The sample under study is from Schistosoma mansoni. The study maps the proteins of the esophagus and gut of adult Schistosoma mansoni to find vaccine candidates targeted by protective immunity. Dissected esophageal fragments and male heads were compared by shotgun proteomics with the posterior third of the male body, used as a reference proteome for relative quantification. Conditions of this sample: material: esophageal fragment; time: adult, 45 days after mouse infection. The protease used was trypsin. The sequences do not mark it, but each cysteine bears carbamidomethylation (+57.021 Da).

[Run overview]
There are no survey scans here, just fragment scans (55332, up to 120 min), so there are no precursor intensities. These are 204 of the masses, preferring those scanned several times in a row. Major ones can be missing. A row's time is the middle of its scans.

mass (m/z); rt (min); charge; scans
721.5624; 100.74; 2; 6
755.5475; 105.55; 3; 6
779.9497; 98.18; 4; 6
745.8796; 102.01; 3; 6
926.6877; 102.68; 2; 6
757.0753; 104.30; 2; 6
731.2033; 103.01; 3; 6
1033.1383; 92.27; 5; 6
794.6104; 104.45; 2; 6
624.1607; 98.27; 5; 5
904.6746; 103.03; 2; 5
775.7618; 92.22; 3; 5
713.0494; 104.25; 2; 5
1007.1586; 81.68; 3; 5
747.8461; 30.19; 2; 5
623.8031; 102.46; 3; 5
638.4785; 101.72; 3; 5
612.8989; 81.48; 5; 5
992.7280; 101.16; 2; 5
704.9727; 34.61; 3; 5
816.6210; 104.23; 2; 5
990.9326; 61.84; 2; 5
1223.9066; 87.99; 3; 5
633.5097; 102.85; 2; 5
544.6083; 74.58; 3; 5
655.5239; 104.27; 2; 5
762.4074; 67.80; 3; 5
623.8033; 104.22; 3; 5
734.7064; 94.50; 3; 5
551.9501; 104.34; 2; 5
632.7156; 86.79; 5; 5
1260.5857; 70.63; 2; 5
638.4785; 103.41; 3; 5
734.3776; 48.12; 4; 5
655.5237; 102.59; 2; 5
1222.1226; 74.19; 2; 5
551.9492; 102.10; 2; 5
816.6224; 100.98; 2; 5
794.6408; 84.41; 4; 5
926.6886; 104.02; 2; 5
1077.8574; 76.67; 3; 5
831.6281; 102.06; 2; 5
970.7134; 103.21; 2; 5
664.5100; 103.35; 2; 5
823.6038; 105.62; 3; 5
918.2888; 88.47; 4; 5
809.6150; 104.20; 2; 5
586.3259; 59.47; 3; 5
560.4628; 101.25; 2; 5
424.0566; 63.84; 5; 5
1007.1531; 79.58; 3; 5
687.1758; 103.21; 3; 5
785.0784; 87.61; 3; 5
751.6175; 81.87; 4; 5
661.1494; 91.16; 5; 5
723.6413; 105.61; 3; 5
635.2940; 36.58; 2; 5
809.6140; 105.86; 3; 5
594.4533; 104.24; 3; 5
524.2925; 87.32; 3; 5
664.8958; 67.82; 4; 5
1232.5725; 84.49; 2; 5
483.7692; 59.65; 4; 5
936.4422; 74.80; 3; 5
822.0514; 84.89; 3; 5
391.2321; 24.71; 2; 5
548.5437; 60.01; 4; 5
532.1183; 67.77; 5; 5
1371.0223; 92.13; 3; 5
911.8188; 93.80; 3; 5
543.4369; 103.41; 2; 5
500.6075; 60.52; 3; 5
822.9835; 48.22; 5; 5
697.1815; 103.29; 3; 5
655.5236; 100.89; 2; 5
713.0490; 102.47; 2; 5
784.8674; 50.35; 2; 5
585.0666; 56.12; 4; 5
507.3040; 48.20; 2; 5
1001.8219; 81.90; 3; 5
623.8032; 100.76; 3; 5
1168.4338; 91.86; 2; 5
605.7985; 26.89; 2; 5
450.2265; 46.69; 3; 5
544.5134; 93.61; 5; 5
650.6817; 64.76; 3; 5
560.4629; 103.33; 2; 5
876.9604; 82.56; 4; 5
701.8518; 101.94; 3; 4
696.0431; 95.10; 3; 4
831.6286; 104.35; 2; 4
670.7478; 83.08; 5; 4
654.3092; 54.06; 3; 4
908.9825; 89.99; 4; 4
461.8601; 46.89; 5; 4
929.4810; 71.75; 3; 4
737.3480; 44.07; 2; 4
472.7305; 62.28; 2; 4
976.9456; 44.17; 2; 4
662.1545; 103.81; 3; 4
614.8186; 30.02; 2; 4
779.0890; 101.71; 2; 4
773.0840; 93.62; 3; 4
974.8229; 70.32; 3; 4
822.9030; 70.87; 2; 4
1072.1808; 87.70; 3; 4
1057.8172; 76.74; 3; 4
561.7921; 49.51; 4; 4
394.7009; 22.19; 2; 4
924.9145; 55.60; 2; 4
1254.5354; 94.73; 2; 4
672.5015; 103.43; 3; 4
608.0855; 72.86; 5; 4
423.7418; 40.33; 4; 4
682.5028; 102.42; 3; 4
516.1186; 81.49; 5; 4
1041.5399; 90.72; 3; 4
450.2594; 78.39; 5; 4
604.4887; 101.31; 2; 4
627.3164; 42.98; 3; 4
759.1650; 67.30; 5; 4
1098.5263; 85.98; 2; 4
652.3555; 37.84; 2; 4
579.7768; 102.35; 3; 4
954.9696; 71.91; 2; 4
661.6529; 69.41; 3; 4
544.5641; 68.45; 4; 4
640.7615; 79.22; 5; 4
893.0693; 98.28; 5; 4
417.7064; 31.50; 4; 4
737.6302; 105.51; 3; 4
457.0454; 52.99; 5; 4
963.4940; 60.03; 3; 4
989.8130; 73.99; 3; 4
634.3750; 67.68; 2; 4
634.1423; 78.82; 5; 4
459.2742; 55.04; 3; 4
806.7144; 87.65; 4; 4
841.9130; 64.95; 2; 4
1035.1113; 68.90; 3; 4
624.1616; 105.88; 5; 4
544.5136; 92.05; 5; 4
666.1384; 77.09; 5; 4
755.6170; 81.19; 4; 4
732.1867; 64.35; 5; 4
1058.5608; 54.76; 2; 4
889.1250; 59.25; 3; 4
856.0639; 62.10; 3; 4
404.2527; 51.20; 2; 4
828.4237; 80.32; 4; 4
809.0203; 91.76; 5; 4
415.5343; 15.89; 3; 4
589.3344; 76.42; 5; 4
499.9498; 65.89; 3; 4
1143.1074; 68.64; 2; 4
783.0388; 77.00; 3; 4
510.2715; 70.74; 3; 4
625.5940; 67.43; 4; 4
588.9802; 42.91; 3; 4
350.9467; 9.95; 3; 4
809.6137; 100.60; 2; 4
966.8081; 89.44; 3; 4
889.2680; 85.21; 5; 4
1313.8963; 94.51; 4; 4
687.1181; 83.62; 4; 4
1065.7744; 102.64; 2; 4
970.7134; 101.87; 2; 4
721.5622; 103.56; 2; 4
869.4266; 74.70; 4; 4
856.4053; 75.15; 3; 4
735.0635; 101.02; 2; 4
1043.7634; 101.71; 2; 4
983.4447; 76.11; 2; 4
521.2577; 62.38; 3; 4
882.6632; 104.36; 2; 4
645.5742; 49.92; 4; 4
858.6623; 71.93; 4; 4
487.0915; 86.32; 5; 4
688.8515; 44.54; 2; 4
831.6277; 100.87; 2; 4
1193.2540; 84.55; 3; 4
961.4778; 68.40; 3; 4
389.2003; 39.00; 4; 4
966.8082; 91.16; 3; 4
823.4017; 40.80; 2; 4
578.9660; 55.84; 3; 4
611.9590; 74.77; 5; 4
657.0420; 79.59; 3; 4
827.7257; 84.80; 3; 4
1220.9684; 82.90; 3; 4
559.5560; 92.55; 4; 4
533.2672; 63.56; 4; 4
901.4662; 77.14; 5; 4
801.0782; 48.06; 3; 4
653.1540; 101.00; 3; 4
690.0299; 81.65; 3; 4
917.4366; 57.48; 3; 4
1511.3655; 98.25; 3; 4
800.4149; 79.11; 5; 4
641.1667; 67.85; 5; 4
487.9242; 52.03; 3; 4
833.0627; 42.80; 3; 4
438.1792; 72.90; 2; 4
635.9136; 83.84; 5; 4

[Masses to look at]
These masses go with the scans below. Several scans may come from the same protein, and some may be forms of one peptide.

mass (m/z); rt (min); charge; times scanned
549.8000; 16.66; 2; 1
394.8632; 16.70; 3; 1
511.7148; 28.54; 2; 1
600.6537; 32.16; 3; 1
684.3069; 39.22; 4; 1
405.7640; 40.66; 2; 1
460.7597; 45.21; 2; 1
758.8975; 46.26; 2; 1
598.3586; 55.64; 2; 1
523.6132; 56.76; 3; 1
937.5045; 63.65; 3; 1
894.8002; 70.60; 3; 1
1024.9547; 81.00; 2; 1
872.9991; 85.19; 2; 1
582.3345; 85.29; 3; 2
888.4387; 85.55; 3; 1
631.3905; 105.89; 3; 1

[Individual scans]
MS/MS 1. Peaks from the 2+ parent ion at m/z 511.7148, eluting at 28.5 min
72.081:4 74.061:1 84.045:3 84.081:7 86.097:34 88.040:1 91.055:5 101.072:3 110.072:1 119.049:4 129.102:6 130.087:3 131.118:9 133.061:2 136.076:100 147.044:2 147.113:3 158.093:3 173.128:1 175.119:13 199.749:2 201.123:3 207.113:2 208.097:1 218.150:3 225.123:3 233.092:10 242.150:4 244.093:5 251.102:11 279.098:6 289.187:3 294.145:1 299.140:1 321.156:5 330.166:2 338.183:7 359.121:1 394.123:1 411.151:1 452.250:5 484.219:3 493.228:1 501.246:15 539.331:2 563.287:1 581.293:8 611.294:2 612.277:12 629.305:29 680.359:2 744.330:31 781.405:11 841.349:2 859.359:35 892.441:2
Labelled peaks:
84.045	imm Q-NH3
88.040	imm D
101.072	imm Q
136.076	imm Y
158.093	y1-NH3
175.119	y1
244.093	internal DQ
251.102	a2
279.098	b2
321.156	y2-NH3
338.183	y2
359.121	internal DDQ
394.123	b3
484.219	y3-NH3
501.246	y3
611.294	y4-H2O
612.277	y4-NH3
629.305	y4
744.330	y5
841.349	y6-H2O
859.359	y6
Rank 1: YDDQYYR, probability 99%
From: NADH dehydrogenase [ubiquinone] iron-sulfur protein 3, mitochondrial (A0A3Q0KJ51)
Probable second peptide in the scan: LQTVEYAAK (2+, m/z 511.78): y1 147.113, y2 218.150, b2 242.150, y3 289.187, y4 452.250, y5 581.293, y6 680.359, y7 781.405

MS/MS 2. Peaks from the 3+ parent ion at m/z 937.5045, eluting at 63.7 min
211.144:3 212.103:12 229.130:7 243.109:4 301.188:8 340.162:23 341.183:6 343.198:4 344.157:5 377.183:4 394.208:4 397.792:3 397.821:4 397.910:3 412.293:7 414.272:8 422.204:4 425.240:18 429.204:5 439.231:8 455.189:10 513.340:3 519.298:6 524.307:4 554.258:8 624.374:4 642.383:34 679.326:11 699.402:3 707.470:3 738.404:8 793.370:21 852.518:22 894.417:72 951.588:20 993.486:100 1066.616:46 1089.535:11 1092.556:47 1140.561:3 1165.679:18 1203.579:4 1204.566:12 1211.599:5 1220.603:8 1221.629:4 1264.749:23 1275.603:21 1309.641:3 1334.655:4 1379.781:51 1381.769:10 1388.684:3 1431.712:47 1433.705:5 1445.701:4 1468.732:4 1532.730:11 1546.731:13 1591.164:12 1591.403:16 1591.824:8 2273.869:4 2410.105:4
Labelled peaks:
211.144	b2-NH3
212.103	internal PN
243.109	internal NQ
340.162	internal PNQ
412.293	b4
425.240	internal PLVD
439.231	internal PNQV
455.189	internal DPNQ
513.340	b5
519.298	y4
524.307	internal PLVDV
624.374	b6-H2O
642.383	b6
679.326	y5
793.370	y6
852.518	b8
894.417	y7
951.588	b9
993.486	y8
1066.616	b10
1092.556	y9
1165.679	b11
1203.579	y10-NH3
1220.603	y10
1264.749	b12
1334.655	y11
1379.781	b13
1431.712	y12
1546.731	y13
Rank 1: KVALTEPLVDVVDPNQVVTNCCLVK, probability 90%
From: type I protein arginine methyltransferase (PRMT1, Q4PLC2)

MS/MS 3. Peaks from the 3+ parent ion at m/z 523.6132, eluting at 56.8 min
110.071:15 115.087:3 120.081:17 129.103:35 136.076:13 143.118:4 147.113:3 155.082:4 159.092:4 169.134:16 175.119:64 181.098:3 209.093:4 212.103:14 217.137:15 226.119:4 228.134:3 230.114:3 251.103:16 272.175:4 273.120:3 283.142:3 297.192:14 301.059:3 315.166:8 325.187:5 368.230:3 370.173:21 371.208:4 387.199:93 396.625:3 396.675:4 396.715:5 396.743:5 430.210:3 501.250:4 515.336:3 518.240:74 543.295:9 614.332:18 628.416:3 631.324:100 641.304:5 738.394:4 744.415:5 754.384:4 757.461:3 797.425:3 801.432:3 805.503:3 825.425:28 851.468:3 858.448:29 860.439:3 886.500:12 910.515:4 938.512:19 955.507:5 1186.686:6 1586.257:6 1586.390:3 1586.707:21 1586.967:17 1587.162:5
Labelled peaks:
155.082	internal PG
159.092	imm W
175.119	y1
212.103	internal PGG
226.119	b2-H2O
228.134	internal GGI
273.120	y2-NH3
283.142	internal APGG
325.187	internal PGGI
370.173	y3-NH3
371.208	internal WLA
387.199	y3
430.210	b3
518.240	y4
543.295	b4
614.332	b5
631.324	y5
744.415	y6
801.432	y7
825.425	b8
858.448	y8
910.515	a9
938.512	b9
955.507	y9
Rank 1: DKWLAPGGIIMPDR, probability 98%
From: type I protein arginine methyltransferase (PRMT1, Q4PLC2)

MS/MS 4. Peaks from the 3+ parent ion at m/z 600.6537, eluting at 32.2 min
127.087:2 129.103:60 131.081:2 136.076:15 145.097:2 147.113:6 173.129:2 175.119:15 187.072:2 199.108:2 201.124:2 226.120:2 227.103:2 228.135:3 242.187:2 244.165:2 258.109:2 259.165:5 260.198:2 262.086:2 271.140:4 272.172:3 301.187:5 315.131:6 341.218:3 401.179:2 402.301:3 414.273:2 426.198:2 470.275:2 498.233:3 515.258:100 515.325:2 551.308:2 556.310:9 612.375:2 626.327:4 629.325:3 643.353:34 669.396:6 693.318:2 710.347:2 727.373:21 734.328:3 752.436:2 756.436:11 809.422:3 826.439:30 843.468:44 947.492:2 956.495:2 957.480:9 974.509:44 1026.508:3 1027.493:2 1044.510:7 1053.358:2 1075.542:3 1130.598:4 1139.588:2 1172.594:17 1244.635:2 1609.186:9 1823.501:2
Labelled peaks:
173.129	internal SI-CO
175.119	y1
187.072	internal GE
201.124	internal SI
228.135	internal IN
242.187	internal IK
258.109	internal EQ
271.140	internal NGV
315.131	internal GEQ
401.179	y3-NH3
426.198	b4-NH3
498.233	y4-NH3
515.258	y4
556.310	b5
626.327	y5-NH3
643.353	y5
710.347	b7-NH3
727.373	b7
756.436	y6
809.422	b8-NH3
826.439	b8
843.468	y7
956.495	y8-H2O
957.480	b9
974.509	y8
1026.508	b10-H2O
1027.493	b10-NH3
1044.510	b10
1130.598	y10
1139.588	b11-H2O
1244.635	y11
Rank 1: KGEQINGVMSIKPNER, probability 99%
From: type I protein arginine methyltransferase (PRMT1, Q4PLC2)
Probable second peptide in the scan: TCQTHPEYNGPTLGPK (3+, m/z 600.62): y1 147.113, y2 244.165, b2 262.086, y3 301.187, y4 414.273, y6 612.375, y7 669.396, y10 1075.542, y11 1172.594

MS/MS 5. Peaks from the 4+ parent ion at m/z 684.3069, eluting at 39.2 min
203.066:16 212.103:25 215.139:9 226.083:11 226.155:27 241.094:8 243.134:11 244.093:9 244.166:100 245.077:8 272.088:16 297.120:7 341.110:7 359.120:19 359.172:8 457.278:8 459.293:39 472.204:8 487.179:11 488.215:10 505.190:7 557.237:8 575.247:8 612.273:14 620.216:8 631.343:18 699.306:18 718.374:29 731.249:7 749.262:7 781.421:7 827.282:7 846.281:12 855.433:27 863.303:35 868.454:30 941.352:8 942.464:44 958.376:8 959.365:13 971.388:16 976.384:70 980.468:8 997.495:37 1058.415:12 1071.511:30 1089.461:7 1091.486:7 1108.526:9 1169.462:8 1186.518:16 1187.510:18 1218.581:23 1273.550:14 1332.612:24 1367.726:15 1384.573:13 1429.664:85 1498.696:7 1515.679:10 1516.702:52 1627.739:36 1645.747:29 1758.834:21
Labelled peaks:
203.066	b2
212.103	internal PN
215.139	internal LE-CO
226.155	y2-H2O
243.134	internal LE
244.093	internal QD
244.166	y2
245.077	internal DE
272.088	b3-H2O
359.120	b4-H2O
359.172	internal PNF
459.293	y4
472.204	internal DENL
487.179	b5-H2O
488.215	internal PNFE
505.190	b5
575.247	internal PNFES
620.216	b6
631.343	y6
718.374	y7
731.249	b7-H2O
749.262	b7
846.281	b8-NH3
855.433	y8
863.303	b8
942.464	y9
958.376	b9-H2O
959.365	b9-NH3
976.384	b9
1071.511	y10
1089.461	b10
1218.581	y11
1332.612	y12
1429.664	y13
1498.696	y14-H2O
1516.702	y14
1627.739	y15-H2O
1645.747	y15
1758.834	y16
Rank 1: DSSSQDENLLESPNFESHSGDSKPK, probability 99%
From: NADH dehydrogenase [ubiquinone] iron-sulfur protein 3, mitochondrial (A0A3Q0KJ51)

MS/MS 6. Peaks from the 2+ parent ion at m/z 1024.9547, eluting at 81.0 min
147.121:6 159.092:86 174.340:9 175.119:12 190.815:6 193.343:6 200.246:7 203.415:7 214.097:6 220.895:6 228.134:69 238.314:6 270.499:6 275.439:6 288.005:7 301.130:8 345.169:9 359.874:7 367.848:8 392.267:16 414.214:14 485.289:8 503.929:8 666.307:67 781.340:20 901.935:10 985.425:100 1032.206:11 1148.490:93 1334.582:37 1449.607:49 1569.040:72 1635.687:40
Labelled peaks:
159.092	imm W
175.119	y1
228.134	b2
301.130	internal NW
414.214	b3
666.307	y5
781.340	y6
985.425	y8
1148.490	y9
1334.582	y11
1449.607	y12
1635.687	y13
Rank 1: INWWDSVYGFDMSCIR, probability 99%
From: type I protein arginine methyltransferase (PRMT1, Q4PLC2)

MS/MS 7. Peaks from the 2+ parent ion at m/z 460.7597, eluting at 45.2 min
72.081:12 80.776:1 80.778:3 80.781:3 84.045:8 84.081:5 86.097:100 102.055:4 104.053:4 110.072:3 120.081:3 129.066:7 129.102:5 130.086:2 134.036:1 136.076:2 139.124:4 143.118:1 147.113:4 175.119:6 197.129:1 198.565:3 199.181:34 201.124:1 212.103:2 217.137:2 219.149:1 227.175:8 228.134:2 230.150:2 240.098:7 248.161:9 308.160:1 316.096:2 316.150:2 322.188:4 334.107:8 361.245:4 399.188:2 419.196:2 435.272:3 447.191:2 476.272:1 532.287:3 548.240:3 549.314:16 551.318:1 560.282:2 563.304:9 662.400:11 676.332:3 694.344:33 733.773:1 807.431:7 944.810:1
Labelled peaks:
84.081	imm K-NH3
86.097	imm L/I
104.053	imm M
129.102	y1-H2O
130.086	y1-NH3
147.113	y1
199.181	a2
227.175	b2
230.150	y2-H2O
248.161	y2
316.096	internal MSD-H2O
316.150	internal SDL
334.107	internal MSD
361.245	y3
447.191	internal LMSD
476.272	y4
563.304	y5
676.332	y6-H2O
694.344	y6
807.431	y7
Rank 1: LLMSDLTK, probability 99%
From: Dynein heavy chain, cytoplasmic (A0A3Q0KQP0)

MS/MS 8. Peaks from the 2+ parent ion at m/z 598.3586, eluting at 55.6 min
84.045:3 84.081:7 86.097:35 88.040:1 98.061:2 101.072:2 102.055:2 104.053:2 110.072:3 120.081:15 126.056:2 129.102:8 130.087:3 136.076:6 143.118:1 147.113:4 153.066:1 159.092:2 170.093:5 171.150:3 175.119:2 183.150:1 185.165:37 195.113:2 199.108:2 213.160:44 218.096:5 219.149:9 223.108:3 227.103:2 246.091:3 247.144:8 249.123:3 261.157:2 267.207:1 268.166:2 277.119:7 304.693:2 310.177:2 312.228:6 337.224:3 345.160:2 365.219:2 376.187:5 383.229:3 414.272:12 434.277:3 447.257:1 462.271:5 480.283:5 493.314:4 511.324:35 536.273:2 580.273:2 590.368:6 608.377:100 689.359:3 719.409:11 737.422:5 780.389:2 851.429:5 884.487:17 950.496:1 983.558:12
Labelled peaks:
84.045	imm E-H2O
84.081	imm K-NH3
86.097	imm L/I
102.055	imm E
120.081	imm F
129.102	y1-H2O
130.087	y1-NH3
147.113	y1
185.165	a2
195.113	internal PP
199.108	internal EP-CO
213.160	b2
219.149	internal VF-CO
227.103	internal EP
247.144	internal VF
249.123	internal FE-CO
268.166	internal PGI
277.119	internal FE
304.693	y6 2+
312.228	b3
365.219	internal PPGI
376.187	internal VFE
414.272	y4
462.271	internal PPPGI
511.324	y5
608.377	y6
719.409	y7-H2O
737.422	y7
884.487	y8
983.558	y9
Rank 1: VLVFEPPPGIK, probability 99%
From: Dynein heavy chain, cytoplasmic (A0A3Q0KQP0)

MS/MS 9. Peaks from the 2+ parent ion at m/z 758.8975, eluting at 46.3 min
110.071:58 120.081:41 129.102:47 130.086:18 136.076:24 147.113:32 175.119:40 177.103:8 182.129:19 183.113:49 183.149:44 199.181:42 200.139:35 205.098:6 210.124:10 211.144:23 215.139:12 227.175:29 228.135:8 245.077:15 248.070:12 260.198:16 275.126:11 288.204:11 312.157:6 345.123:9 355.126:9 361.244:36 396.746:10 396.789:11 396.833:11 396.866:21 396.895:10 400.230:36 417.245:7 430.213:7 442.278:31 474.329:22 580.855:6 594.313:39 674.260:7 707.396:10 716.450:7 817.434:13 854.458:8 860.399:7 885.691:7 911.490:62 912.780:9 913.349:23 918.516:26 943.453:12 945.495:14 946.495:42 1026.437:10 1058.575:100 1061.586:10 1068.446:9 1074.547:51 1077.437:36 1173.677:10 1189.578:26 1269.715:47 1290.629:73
Labelled peaks:
110.071	imm H
120.081	imm F
136.076	imm Y
175.119	y1
199.181	a2
227.175	b2
400.230	y3
594.313	y5
707.396	y6
854.458	y7
911.490	y8
1074.547	y9
1189.578	y10
1290.629	y11
Rank 1: ILTDYGFIGHPQR, probability 99%
From: NADH dehydrogenase [ubiquinone] iron-sulfur protein 3, mitochondrial (A0A3Q0KJ51)

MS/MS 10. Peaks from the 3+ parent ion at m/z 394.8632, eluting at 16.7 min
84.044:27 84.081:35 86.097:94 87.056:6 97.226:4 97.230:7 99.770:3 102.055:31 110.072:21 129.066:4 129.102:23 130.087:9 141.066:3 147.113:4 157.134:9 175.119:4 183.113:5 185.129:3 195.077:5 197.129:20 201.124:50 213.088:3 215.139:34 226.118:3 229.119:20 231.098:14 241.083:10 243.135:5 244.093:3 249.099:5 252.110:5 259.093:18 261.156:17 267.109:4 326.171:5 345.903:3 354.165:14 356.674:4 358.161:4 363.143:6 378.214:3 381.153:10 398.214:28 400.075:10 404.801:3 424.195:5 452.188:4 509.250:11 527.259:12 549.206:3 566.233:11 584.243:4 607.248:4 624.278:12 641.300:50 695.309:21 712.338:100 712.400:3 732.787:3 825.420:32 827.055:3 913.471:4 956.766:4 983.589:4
Labelled peaks:
84.044	imm E-H2O
84.081	imm K-NH3
86.097	imm L/I
87.056	imm N
102.055	imm E
110.072	imm H
129.102	y1-H2O
130.087	y1-NH3
147.113	y1
157.134	internal LA-CO
185.129	internal LA
201.124	a2
215.139	internal EL-CO
229.119	b2
231.098	internal EE-CO
241.083	internal EE-H2O
243.135	internal EL
244.093	internal NE
249.099	internal EH-H2O
252.110	internal HN
259.093	internal EE
261.156	y2
267.109	internal EH
356.674	y6 2+
358.161	b3
363.143	internal NEH-H2O
381.153	internal NEH
398.214	y3
452.188	internal ANEH
509.250	y4-H2O
527.259	y4
624.278	y5-NH3
641.300	y5
695.309	y6-NH3
712.338	y6
825.420	y7
Rank 1: VEELANEHNK, probability 99%
From: Dynein heavy chain, cytoplasmic (A0A3Q0KQP0)

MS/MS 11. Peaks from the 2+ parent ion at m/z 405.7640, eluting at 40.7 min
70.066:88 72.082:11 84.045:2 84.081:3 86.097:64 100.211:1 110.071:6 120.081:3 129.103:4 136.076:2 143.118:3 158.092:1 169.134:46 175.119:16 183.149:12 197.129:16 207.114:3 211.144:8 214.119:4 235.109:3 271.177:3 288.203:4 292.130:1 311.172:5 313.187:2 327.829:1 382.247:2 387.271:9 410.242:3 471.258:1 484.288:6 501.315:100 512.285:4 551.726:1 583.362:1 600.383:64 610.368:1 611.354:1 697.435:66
Labelled peaks:
70.066	imm P
72.082	imm V
86.097	imm L/I
158.092	y1-NH3
169.134	internal PV-CO
175.119	y1
183.149	a2
197.129	internal PV
211.144	b2
214.119	internal VN
271.177	y2-NH3
288.203	y2
311.172	internal PVN
313.187	internal VNV
387.271	y3
410.242	internal PVNV
484.288	y4-NH3
501.315	y4
583.362	y5-NH3
600.383	y5
697.435	y6
Rank 1: LPVNVLR, probability 99%
From: Dynein heavy chain, cytoplasmic (A0A3Q0KQP0)

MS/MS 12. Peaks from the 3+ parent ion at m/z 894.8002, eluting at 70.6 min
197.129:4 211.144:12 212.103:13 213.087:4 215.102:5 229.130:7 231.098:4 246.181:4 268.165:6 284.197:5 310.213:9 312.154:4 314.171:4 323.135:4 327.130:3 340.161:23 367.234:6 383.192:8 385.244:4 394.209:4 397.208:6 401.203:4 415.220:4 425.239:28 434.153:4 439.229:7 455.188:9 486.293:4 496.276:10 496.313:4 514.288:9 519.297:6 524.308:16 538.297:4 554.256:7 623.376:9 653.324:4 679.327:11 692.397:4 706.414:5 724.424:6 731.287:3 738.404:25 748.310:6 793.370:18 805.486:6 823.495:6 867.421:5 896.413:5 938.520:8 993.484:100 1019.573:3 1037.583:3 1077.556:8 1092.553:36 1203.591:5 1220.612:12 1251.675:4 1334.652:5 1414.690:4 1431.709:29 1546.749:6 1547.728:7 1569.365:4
Relative to scan 2, the neutral mass is about 128.11 Da lighter. Shared peaks include that scan's y5, y6, y8, y9, y10, y11, y12 and y13. Moved by the same mass: scan 2's b10 to 938.520 (b9 here), b11 to 1037.583 (b10 here), b13 to 1251.675 (b12 here).
Labelled peaks:
211.144	internal PL
212.103	internal PN
213.087	internal DP
215.102	internal VD
231.098	internal TE
246.181	y2
284.197	b3
310.213	internal PLV
312.154	internal VDP
314.171	internal VDV
327.130	internal DPN
340.161	internal PNQ
367.234	b4-H2O
385.244	b4
415.220	internal ALTE
425.239	internal PLVD
434.153	internal CCL
439.229	internal PNQV
455.188	internal DPNQ
486.293	a5
496.276	b5-H2O
514.288	b5
519.297	y4
524.308	internal PLVDV
538.297	internal PNQVV
623.376	internal PLVDVV
679.327	y5
706.414	b7-H2O
724.424	b7
793.370	y6
805.486	b8-H2O
823.495	b8
938.520	b9
993.484	y8
1019.573	b10-H2O
1037.583	b10
1092.553	y9
1203.591	y10-NH3
1220.612	y10
1251.675	b12
1334.652	y11
1414.690	y12-NH3
1431.709	y12
1546.749	y13
Rank 1: VALTEPLVDVVDPNQVVTNCCLVK, probability 99%
From: type I protein arginine methyltransferase (PRMT1, Q4PLC2)

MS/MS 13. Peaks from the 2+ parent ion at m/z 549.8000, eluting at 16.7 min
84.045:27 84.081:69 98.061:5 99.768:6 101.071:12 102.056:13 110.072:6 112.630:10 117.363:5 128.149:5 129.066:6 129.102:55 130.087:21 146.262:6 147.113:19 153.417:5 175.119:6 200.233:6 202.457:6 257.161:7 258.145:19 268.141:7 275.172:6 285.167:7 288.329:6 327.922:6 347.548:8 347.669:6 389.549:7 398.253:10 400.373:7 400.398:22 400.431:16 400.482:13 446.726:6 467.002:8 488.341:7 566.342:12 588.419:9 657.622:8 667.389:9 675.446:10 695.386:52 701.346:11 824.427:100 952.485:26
Labelled peaks:
84.045	imm E-H2O
84.081	imm K-NH3
101.071	a1
102.056	imm E
129.102	y1-H2O
130.087	y1-NH3
147.113	y1
257.161	y2-H2O
258.145	y2-NH3
268.141	b2-NH3
275.172	y2
285.167	b2
398.253	b3
566.342	b5
667.389	a6
695.386	b6
701.346	y6
824.427	b7
952.485	b8
Rank 1: QRIPAEEQK, probability 99%
From: NADH dehydrogenase [ubiquinone] iron-sulfur protein 3, mitochondrial (A0A3Q0KJ51)

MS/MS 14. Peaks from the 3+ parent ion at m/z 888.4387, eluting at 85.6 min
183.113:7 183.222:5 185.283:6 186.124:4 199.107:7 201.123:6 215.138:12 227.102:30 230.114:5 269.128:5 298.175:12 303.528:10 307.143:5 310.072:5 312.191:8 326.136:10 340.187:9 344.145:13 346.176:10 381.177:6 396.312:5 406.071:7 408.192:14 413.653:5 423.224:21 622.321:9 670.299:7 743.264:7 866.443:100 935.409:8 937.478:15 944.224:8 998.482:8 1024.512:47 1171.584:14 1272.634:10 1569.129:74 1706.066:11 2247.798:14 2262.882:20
Labelled peaks:
199.107	internal PE-CO
201.123	a2
215.138	internal TI
227.102	internal PE
298.175	internal TVP
307.143	y2
326.136	b3-H2O
340.187	internal PEL
344.145	b3
346.176	internal PFT
408.192	y3
622.321	y5
866.443	y7
935.409	b8-H2O
937.478	y8
1024.512	y9
1171.584	y10
1272.634	y11
Rank 1: EVDMYTITVPELTFSAPFTLTCK, probability 90%
From: type I protein arginine methyltransferase (PRMT1, Q4PLC2)

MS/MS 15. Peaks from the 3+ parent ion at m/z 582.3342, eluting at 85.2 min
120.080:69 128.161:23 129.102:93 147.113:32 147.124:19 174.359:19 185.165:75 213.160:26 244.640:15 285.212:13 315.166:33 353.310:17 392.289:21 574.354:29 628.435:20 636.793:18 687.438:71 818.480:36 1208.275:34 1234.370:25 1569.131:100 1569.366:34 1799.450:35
Labelled peaks:
129.102	y1-H2O
147.113	y1
185.165	a2
213.160	b2
315.166	internal ISN
574.354	y5
687.438	y6
818.480	y7
Rank 1: VLLTNLGSEMISNLLK, probability 90%
From: Dynein heavy chain, cytoplasmic (A0A3Q0KQP0)

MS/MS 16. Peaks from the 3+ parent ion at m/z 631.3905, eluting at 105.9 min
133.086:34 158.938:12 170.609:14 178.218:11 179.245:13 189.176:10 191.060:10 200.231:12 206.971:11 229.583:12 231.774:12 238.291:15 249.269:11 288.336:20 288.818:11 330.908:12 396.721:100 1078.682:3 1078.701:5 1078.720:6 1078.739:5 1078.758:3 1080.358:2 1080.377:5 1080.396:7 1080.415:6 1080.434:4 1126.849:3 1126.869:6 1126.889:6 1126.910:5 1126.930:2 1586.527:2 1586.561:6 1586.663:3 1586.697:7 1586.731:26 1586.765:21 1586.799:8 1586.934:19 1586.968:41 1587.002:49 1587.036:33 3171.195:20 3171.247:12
Labelled peaks: nothing assigned
Rank 1: unknown

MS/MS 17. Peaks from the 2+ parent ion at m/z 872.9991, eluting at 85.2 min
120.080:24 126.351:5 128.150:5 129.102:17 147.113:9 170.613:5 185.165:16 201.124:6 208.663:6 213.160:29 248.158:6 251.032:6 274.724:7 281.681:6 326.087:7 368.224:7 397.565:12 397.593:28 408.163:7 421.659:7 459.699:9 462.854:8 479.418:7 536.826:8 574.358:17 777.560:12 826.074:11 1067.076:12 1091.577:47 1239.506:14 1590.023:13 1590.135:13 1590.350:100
Same neutral mass as scan 15, in a different charge state and at about the same time. Shared peaks include scan 15's b2, y1 and y5.
Labelled peaks:
129.102	y1-H2O
147.113	y1
185.165	a2
213.160	b2
574.358	y5
1091.577	y10
Rank 1: VLLTNLGSEMISNLLK, probability 90%
From: Dynein heavy chain, cytoplasmic (A0A3Q0KQP0)

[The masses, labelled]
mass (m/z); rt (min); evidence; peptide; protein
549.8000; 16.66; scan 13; QRIPAEEQK; NADH dehydrogenase [ubiquinone] iron-sulfur protein 3, mitochondrial (A0A3Q0KJ51)
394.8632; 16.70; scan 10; VEELANEHNK; Dynein heavy chain, cytoplasmic (A0A3Q0KQP0)
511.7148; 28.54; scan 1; YDDQYYR; NADH dehydrogenase [ubiquinone] iron-sulfur protein 3, mitochondrial (A0A3Q0KJ51)
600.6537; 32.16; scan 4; KGEQINGVMSIKPNER; PRMT1
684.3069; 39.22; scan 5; DSSSQDENLLESPNFESHSGDSKPK; NADH dehydrogenase [ubiquinone] iron-sulfur protein 3, mitochondrial (A0A3Q0KJ51)
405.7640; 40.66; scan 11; LPVNVLR; Dynein heavy chain, cytoplasmic (A0A3Q0KQP0)
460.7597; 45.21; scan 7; LLMSDLTK; Dynein heavy chain, cytoplasmic (A0A3Q0KQP0)
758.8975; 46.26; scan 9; ILTDYGFIGHPQR; NADH dehydrogenase [ubiquinone] iron-sulfur protein 3, mitochondrial (A0A3Q0KJ51)
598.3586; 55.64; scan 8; VLVFEPPPGIK; Dynein heavy chain, cytoplasmic (A0A3Q0KQP0)
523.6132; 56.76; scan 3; DKWLAPGGIIMPDR; PRMT1
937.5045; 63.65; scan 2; KVALTEPLVDVVDPNQVVTNCCLVK; PRMT1
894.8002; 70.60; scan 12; VALTEPLVDVVDPNQVVTNCCLVK; PRMT1
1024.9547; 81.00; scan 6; INWWDSVYGFDMSCIR; PRMT1
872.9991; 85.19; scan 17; VLLTNLGSEMISNLLK; Dynein heavy chain, cytoplasmic (A0A3Q0KQP0)
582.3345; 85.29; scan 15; VLLTNLGSEMISNLLK; Dynein heavy chain, cytoplasmic (A0A3Q0KQP0)
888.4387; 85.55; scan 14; EVDMYTITVPELTFSAPFTLTCK; PRMT1
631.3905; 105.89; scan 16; not assigned; -

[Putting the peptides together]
- Scans 1, 5, 9 and 13: 4 peptides of NADH dehydrogenase [ubiquinone] iron-sulfur protein 3, mitochondrial (A0A3Q0KJ51). These scans cover residues 37-45, 178-190, 203-209 and 238-262 of its 266 residues.
- Scans 2, 3, 4, 6, 12 and 14: 6 peptides of type I protein arginine methyltransferase (PRMT1, Q4PLC2). These scans cover residues 165-178, 196-259 and 315-330 of its 359 residues.
- Scans 7, 8, 10, 11, 15 and 17: 5 peptides of Dynein heavy chain, cytoplasmic (A0A3Q0KQP0). These scans cover residues 4162-4171, 4241-4247, 4251-4261, 4439-4454 and 4560-4567 of its 4769 residues.